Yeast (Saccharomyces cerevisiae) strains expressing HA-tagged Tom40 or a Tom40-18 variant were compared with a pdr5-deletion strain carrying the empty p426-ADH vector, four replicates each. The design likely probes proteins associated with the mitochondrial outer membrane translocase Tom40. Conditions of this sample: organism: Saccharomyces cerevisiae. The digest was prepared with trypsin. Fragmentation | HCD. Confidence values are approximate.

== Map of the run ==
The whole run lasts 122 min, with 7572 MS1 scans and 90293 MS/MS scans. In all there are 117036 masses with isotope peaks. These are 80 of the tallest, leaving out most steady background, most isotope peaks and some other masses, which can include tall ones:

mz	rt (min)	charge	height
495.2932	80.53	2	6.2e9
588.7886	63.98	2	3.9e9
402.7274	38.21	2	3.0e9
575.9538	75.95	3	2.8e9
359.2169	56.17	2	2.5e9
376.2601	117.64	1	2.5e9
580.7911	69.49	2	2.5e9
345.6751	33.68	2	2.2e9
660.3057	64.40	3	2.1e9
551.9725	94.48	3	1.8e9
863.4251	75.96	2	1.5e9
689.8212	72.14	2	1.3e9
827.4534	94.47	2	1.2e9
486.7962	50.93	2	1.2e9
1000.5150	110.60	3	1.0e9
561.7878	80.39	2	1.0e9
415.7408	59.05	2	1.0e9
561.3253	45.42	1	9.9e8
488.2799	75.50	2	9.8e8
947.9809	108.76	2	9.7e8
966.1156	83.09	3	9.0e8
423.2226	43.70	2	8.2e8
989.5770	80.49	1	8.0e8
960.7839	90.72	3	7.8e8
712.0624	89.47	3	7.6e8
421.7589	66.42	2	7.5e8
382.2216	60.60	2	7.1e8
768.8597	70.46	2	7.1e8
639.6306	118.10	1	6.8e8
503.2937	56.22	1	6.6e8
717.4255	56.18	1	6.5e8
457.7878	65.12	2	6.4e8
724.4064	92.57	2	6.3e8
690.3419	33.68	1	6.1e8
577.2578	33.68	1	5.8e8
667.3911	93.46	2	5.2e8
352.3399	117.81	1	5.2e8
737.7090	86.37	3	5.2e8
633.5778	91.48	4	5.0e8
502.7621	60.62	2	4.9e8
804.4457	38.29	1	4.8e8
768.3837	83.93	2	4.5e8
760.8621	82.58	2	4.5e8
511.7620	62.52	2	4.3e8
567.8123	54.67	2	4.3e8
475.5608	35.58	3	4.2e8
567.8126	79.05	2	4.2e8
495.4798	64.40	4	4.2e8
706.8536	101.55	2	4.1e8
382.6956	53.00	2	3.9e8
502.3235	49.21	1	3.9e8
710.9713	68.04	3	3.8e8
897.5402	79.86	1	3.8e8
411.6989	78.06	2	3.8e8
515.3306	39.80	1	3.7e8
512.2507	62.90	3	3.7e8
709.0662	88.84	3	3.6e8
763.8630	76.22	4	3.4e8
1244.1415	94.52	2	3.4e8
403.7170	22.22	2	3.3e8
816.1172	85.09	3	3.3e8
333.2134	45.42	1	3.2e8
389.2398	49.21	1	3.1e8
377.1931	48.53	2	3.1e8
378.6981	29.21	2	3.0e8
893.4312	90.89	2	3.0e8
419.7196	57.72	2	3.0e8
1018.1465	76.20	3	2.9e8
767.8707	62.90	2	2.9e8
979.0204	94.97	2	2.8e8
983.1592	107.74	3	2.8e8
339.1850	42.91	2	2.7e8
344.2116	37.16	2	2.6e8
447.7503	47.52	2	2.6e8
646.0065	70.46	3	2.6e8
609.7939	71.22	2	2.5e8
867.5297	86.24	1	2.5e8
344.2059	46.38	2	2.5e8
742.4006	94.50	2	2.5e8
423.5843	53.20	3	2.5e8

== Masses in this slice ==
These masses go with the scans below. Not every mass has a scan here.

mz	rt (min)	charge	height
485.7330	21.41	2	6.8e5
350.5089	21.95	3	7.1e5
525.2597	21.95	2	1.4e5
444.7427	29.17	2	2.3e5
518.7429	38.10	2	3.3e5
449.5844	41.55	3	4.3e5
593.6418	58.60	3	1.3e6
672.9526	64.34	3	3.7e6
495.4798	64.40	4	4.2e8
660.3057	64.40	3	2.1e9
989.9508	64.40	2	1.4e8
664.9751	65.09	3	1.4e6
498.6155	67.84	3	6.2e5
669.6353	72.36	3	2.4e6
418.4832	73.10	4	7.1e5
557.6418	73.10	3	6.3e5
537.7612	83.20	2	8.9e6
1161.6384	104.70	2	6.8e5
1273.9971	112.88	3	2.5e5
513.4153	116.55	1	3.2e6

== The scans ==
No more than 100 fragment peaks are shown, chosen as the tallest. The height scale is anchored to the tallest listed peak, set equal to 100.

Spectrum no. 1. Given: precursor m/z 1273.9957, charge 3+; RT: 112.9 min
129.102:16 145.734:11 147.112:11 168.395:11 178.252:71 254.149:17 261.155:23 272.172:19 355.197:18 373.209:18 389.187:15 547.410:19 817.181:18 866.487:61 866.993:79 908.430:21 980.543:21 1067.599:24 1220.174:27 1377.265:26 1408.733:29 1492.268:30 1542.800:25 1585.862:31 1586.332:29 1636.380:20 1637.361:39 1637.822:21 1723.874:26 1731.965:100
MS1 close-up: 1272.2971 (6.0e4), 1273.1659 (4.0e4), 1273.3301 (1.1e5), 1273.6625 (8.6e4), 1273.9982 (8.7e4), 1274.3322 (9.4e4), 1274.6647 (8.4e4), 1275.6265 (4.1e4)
Interpretation: ASLTC[+71.0371]TSTTEAEIHAVSEAIPLLNNLSHLVQELNK isolated at M+2 (strong, 90%)
Ion assignments: 1731.965 (y15), 866.993 (y15++ M+1), 866.487 (y15++), 1585.862 (y29++), 1408.733 (y12), 1220.174 (y22++), 1067.599 (y9), 261.155 (y2), 980.543 (y8), 1636.380 (y30++), 373.209 (b4), 355.197 (b4-H2O), 254.149 (b3-H2O), 129.102 (y1-H2O), 389.187 (int LTC[+71.0371]), 147.112 (y1)

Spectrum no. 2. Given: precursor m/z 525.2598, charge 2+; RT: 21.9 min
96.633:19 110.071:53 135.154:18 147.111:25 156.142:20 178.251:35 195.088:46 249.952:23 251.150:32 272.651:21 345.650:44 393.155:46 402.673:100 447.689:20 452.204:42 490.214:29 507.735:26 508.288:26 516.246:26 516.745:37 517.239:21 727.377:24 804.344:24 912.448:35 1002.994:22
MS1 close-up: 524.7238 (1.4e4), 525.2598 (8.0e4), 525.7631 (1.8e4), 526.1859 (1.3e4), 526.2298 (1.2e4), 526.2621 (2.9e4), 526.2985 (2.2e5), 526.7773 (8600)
Interpretation: HGQTEHNVK (very strong, 98%)
Ion assignments: 402.673 (b7++), 110.071 (H immonium), 195.088 (b2), 345.650 (b6++), 452.204 (b8++), 516.745 (p-NH3++), 912.448 (y8), 516.246 (p-H2O++), 147.111 (y1), 727.377 (y6), 804.344 (b7)

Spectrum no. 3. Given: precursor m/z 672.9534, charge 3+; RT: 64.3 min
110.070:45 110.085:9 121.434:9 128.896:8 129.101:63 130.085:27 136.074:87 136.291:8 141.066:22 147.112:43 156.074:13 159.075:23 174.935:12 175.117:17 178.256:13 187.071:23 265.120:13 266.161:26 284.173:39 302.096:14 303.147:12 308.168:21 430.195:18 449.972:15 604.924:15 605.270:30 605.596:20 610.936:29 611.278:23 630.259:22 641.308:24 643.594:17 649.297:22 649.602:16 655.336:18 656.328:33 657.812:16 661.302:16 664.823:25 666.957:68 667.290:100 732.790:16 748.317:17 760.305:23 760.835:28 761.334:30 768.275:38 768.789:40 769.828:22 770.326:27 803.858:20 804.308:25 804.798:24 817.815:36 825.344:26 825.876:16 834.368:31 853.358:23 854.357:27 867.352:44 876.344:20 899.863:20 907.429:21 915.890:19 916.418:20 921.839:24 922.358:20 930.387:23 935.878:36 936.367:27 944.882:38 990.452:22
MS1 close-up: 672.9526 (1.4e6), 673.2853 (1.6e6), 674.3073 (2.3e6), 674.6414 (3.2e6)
Interpretation: ADYESHNLYTC(+71.04)EVVHK and a calcium ion in place of two protons (+37.947 Da), position not fixed by the fragments (weak, 40%)
Ion assignments: 667.290 (p-NH3+++), 136.074 (Y immonium), 666.957 (p-H2O+++), 129.101 (y1-H2O), 110.070 (H immonium), 867.352 (b14++), 147.112 (y1), 284.173 (y2), 768.275 (b12++), 935.878 (b15++), 817.815 (b13++), 834.368 (y13++), 761.334 (y12-NH3++), 760.835 (y12-H2O++), 770.326 (y12++ M+1), 130.085 (y1-NH3), 825.344 (y13-H2O++), 266.161 (y2-H2O), 187.071 (b2), 159.075 (a2), 930.387 (b8), 649.297 (y5), 769.828 (y12++), 915.890 (y14++), 265.120 (int YT)

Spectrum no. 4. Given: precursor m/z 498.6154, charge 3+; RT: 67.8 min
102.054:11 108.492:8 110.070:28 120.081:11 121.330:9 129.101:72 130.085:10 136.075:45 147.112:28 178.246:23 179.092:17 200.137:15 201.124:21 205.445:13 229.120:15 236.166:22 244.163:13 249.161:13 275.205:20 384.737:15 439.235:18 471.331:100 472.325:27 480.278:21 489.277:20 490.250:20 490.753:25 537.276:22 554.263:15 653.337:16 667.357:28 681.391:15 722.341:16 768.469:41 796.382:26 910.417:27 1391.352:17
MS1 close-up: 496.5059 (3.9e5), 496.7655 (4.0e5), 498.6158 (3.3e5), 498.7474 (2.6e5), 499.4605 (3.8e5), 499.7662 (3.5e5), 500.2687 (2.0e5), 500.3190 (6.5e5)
Interpretation: STHLDLENIPVKK (very strong, 99%)
Ion assignments: 471.331 (y4), 129.101 (y1-H2O), 110.070 (H immonium), 147.112 (y1), 910.417 (b8), 796.382 (b7), 236.166 (y4++), 275.205 (y2), 439.235 (b4), 554.263 (b5), 102.054 (E immonium), 130.085 (y1-NH3)

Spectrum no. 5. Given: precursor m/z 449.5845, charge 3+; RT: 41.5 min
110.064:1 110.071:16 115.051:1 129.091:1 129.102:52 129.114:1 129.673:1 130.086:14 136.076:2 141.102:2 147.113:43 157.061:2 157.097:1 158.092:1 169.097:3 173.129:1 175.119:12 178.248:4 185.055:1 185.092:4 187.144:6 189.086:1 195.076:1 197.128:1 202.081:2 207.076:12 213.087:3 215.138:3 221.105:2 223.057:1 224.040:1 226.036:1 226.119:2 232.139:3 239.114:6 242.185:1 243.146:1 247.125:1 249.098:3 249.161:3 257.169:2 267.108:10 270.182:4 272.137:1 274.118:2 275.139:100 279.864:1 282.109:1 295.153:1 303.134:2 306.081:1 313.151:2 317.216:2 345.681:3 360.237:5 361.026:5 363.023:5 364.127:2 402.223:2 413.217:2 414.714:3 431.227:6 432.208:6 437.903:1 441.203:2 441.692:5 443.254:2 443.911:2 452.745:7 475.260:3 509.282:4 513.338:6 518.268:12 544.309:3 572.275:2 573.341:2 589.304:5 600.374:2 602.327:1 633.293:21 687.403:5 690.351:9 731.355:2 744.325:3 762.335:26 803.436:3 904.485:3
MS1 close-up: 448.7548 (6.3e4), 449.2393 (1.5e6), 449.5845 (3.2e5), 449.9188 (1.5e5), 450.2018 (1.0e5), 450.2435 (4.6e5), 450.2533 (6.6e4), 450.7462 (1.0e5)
Interpretation: SNKITITNDKGR (strong, 90%)
Ion assignments: 175.119 (y1), 690.351 (y6), 452.745 (y8++), 589.304 (y5), 360.237 (y3), 509.282 (y9++), 475.260 (y4), 904.485 (y8), 232.139 (y2), 803.436 (y7), 345.681 (y6++), 544.309 (b5), 573.341 (y10++), 443.911 (p-NH3+++), 402.223 (y7++), 202.081 (b2), 572.275 (y5-NH3), 313.151 (b3-NH3), 443.254 (b4), 295.153 (y5++), 158.092 (y1-NH3), 185.055 (b2-NH3), 129.114 (R immonium)

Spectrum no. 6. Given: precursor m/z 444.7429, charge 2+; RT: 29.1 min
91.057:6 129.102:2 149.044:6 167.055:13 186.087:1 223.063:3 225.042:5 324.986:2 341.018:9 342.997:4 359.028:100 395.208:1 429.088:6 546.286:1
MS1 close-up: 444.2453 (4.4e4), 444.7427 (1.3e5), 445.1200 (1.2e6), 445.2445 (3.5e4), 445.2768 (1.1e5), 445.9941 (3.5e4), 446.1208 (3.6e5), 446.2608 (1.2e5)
Interpretation: VDKAEAQK (strong, 90%)
Ion assignments: 129.102 (y1-H2O), 546.286 (y5), 395.208 (y7++)

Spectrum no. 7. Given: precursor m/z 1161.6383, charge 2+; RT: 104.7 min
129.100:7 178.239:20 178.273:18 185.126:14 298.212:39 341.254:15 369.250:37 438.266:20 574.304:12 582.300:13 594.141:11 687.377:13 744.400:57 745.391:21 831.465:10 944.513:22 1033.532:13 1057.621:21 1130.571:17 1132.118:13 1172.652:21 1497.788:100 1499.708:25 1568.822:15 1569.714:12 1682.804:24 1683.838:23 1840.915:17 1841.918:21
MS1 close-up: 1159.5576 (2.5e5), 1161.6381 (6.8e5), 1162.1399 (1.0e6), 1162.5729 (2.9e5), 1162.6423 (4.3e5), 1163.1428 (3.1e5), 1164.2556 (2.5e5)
Interpretation: ALIAISANAPLDDISIGPNSLTR (strong, 90%)
Ion assignments: 1497.788 (y14), 744.400 (y7), 298.212 (b3), 369.250 (b4), 944.513 (y9), 1841.918 (y18 M+1), 1840.915 (y18), 1568.822 (y15), 341.254 (a4), 185.126 (b2), 687.377 (y6)

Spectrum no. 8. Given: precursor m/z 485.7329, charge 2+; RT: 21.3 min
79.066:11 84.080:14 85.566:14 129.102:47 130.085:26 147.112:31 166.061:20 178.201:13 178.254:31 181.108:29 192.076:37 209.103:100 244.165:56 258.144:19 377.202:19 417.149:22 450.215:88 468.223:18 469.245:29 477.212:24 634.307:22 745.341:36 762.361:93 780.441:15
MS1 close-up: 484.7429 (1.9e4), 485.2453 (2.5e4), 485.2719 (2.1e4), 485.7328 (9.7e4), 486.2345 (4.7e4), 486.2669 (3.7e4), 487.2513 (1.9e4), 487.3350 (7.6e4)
Interpretation: AHQEQTEK (very strong, 99%)
Ion assignments: 209.103 (b2), 762.361 (y6), 450.215 (y7++), 129.102 (y1-H2O), 745.341 (y6-NH3), 147.112 (y1), 181.108 (a2), 130.085 (y1-NH3), 634.307 (y5), 258.144 (y2-H2O), 377.202 (y3), 84.080 (K-NH3 immonium)

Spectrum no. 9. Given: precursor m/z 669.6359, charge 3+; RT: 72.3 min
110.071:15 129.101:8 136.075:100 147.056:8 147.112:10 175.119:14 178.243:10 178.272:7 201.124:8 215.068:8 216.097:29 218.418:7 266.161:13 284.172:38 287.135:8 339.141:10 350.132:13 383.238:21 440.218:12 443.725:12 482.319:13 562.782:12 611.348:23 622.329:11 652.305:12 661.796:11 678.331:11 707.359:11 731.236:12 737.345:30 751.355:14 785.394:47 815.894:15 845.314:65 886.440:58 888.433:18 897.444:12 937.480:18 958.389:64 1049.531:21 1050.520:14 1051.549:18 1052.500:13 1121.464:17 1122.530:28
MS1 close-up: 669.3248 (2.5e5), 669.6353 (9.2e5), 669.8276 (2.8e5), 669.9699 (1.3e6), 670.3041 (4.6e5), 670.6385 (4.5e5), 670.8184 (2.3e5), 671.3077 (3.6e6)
Interpretation: ADYES[+27.9949]HNLYTC[+71.0371]EVVHK (very weak, 20%) / [+27.9949]-ADYESHNLYTC[+71.0371]EVVHK (very weak, 20%)
Positional isomers that this scan does not fully resolve.
Ion assignments (first sequence): 136.075 (Y immonium), 845.314 (b7), 958.389 (b8), 886.440 (y7), 785.394 (y6), 284.172 (y2), 611.348 (y5), 383.238 (y3), 1121.464 (b9), 110.071 (H immonium), 266.161 (y2-H2O), 350.132 (b3), 443.725 (y7++), 707.359 (y11++), 147.112 (y1), 129.101 (y1-H2O)

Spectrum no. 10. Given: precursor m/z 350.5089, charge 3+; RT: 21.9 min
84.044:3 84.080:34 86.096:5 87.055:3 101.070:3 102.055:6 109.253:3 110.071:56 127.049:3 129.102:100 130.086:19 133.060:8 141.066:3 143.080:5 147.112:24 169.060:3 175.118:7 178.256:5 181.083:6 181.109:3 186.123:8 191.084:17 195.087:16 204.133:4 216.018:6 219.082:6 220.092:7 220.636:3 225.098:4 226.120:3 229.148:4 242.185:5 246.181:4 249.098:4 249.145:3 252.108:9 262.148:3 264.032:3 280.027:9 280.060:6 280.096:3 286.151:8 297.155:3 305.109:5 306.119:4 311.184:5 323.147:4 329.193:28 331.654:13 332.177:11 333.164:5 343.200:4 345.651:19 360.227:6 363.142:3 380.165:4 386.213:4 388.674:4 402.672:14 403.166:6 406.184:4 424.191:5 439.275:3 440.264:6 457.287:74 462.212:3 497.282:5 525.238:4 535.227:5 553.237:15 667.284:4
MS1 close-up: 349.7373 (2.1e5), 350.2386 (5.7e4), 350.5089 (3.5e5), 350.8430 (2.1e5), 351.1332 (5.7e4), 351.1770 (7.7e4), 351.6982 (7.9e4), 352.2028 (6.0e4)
Same neutral mass as scan 2, in a different charge state and at about the same time. Recurring here: that scan's b2, b6++, b7++ and y1.
Interpretation: HGQTEHNVK (very strong, 99%)
Ion assignments: 129.102 (y1-H2O), 110.071 (H immonium), 84.080 (K-NH3 immonium), 147.112 (y1), 345.651 (b6++), 130.086 (y1-NH3), 195.087 (b2), 553.237 (b5), 402.672 (b7++), 102.055 (E immonium), 360.227 (y3), 535.227 (b5-H2O), 424.191 (b4), 497.282 (y4), 246.181 (y2), 406.184 (b4-H2O), 323.147 (b3), 306.119 (b3-NH3), 343.200 (y3-NH3), 525.238 (a5), 249.145 (y4++), 87.055 (N immonium), 84.044 (E-H2O immonium), 101.070 (Q immonium)

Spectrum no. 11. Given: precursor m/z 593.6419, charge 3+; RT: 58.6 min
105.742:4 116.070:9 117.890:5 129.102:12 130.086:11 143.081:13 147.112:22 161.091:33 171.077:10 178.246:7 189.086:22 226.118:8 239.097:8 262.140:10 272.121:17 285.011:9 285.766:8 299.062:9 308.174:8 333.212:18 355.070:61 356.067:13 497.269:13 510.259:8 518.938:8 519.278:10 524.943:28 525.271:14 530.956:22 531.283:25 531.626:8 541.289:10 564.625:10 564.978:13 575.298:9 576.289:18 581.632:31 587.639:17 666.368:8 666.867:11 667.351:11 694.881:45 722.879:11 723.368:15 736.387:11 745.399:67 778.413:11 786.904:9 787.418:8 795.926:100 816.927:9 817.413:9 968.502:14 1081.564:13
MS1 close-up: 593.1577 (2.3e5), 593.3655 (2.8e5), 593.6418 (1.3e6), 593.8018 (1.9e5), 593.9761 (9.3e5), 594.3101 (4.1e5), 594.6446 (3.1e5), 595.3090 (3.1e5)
Interpretation: STTTGHLIYK[+14.0157]C[+71.0371]GGIDK (very weak, 35%)
Ion assignments: 795.926 (y14++), 745.399 (y13++), 694.881 (y12++), 161.091 (a2), 147.112 (y1), 189.086 (b2), 272.121 (b3-H2O), 587.639 (p-H2O+++), 968.502 (y8), 497.269 (y13+++), 1081.564 (y9), 129.102 (y1-H2O), 736.387 (y13-H2O++), 130.086 (y1-NH3), 666.867 (y11++ M+1), 541.289 (y9++), 262.140 (y2), 171.077 (b2-H2O), 786.904 (y14-H2O++), 666.368 (y11++), 787.418 (y7-H2O), 308.174 (int GHL)

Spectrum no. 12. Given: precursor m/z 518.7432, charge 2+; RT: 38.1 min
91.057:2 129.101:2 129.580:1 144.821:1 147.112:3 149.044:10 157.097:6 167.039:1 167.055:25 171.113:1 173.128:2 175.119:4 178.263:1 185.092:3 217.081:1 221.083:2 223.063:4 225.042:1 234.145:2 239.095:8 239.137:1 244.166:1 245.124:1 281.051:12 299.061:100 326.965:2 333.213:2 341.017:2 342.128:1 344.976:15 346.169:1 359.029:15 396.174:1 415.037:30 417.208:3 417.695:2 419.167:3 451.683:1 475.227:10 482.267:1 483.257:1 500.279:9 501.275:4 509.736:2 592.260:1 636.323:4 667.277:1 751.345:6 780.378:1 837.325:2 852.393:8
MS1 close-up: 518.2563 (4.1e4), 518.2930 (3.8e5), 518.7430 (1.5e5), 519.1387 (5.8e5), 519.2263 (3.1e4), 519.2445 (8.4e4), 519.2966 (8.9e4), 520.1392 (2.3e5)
Interpretation: SPTDTSDVSK (strong, 90%)
Ion assignments: 475.227 (y9++), 852.393 (y8), 751.345 (y7), 157.097 (a2), 636.323 (y6), 185.092 (b2), 147.112 (y1), 129.101 (y1-H2O), 509.736 (p-H2O++), 417.695 (y8-H2O++), 234.145 (y2), 333.213 (y3)

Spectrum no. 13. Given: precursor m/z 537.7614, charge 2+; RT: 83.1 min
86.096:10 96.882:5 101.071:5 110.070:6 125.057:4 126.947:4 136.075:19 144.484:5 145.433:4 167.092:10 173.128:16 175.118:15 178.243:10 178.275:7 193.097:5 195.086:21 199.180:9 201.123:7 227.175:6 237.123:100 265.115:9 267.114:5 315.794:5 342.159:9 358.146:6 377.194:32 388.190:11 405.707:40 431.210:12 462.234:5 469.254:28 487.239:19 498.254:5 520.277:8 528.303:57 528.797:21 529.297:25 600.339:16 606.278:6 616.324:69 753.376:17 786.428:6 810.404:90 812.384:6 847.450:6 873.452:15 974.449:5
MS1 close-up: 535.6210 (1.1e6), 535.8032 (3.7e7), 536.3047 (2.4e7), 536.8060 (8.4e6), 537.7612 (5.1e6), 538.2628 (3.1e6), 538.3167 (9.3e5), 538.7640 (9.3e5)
Interpretation: TYGHFFFR (very strong, 99%)
Ion assignments: 237.123 (a2), 810.404 (y6), 616.324 (y4), 405.707 (y6++), 377.194 (y5++), 469.254 (y3), 195.086 (int GH), 136.075 (Y immonium), 487.239 (y7++), 753.376 (y5), 175.118 (y1), 167.092 (int GH-CO), 265.115 (b2), 110.070 (H immonium), 606.278 (b5)

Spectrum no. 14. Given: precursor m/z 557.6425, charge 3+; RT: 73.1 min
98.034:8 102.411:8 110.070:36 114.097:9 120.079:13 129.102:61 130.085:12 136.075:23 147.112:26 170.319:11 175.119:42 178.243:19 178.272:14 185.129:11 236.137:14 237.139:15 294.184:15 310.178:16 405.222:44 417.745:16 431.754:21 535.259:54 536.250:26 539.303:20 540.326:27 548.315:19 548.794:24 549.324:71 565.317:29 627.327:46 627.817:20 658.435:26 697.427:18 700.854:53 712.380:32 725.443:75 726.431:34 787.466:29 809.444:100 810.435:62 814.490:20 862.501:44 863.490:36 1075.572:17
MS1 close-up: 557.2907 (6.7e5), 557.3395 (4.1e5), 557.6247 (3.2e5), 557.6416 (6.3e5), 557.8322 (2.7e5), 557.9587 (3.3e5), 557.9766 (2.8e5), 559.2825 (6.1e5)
Interpretation: VARPTSLHPFNIYR (strong, 90%)
Ion assignments: 809.444 (y6), 725.443 (b7), 405.222 (y6++), 862.501 (b8), 175.119 (y1), 110.070 (H immonium), 712.380 (y5), 565.317 (y4), 136.075 (Y immonium), 431.754 (b8++), 120.079 (F immonium)

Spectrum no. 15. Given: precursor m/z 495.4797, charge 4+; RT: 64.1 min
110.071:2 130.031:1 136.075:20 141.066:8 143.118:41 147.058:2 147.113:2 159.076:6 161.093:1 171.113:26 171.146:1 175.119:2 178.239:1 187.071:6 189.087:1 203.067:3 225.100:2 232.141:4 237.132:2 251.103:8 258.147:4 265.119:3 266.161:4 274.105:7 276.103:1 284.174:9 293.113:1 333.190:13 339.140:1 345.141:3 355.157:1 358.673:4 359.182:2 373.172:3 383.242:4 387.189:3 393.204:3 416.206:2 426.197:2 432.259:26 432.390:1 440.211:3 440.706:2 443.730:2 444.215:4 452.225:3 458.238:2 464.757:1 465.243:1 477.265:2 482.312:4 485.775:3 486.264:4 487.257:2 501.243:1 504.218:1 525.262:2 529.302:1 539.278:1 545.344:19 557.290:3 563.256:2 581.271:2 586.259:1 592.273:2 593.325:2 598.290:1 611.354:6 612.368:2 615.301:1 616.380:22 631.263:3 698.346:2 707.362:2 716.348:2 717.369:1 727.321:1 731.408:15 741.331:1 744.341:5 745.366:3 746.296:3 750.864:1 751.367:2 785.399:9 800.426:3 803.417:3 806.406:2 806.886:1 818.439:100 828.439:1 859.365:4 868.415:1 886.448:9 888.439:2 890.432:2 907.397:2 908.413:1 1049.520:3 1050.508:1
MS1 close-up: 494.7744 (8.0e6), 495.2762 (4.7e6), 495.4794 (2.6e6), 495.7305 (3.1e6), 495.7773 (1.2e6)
Interpretation: ADYESHNLYTC[+71.0371]EVVHK (strong, 90%)
Ion assignments: 136.075 (Y immonium), 886.448 (y7), 785.399 (y6), 284.174 (y2), 159.076 (a2), 611.354 (y5), 187.071 (b2), 383.242 (y3), 482.312 (y4), 266.161 (y2-H2O), 393.204 (y6++), 1049.520 (y8), 147.113 (y1), 110.071 (H immonium), 443.730 (y7++), 751.367 (y12++ M+1), 525.262 (y8++), 698.346 (y11-H2O++), 707.362 (y11++), 806.886 (y13-NH3++), 750.864 (y12++), 598.290 (y14+++)
Probably mixed in: AVSDALVTGR, charge 2, m/z 494.77; its peaks: 171.113 (b2), 175.119 (y1), 232.141 (y2), 258.147 (b3), 333.190 (y3), 373.172 (b4), 432.259 (y4), 545.344 (y5), 616.380 (y6), 731.408 (y7), 818.439 (y8)

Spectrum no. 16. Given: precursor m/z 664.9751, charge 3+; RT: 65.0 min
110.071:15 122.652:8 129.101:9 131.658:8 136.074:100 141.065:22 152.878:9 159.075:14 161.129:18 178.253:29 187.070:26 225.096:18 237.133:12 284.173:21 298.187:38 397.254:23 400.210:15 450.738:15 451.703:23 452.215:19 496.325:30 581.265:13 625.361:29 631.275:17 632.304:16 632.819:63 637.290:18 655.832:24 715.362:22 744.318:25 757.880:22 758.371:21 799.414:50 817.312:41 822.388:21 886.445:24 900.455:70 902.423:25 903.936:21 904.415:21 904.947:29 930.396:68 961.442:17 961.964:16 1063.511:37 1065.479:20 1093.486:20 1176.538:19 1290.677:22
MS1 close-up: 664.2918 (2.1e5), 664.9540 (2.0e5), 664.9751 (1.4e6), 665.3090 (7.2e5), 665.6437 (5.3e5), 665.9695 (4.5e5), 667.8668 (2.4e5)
Interpretation: unidentified

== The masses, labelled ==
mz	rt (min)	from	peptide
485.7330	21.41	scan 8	AHQEQTEK
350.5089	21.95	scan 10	HGQTEHNVK
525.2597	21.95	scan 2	HGQTEHNVK
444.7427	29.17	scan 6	VDKAEAQK
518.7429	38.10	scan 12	SPTDTSDVSK
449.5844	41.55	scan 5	SNKITITNDKGR
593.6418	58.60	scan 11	STTTGHLIYK[+14.0157]C[+71.0371]GGIDK (only a guess)
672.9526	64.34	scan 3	ADYESHNLYTC(+71.04)EVVHK with a calcium ion in place of two protons (+37.947 Da) (unlocalised) (only a guess)
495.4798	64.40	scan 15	ADYESHNLYTC[+71.0371]EVVHK
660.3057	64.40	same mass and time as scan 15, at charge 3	ADYESHNLYTC[+71.0371]EVVHK
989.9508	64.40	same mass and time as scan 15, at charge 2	ADYESHNLYTC[+71.0371]EVVHK
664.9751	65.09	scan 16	unknown
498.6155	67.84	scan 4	STHLDLENIPVKK
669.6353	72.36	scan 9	ADYES[+27.9949]HNLYTC[+71.0371]EVVHK (only a guess)
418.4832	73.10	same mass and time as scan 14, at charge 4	VARPTSLHPFNIYR
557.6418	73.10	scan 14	VARPTSLHPFNIYR
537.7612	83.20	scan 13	TYGHFFFR
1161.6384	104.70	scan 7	ALIAISANAPLDDISIGPNSLTR
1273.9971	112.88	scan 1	ASLTC[+71.0371]TSTTEAEIHAVSEAIPLLNNLSHLVQELNK isolated at M+2
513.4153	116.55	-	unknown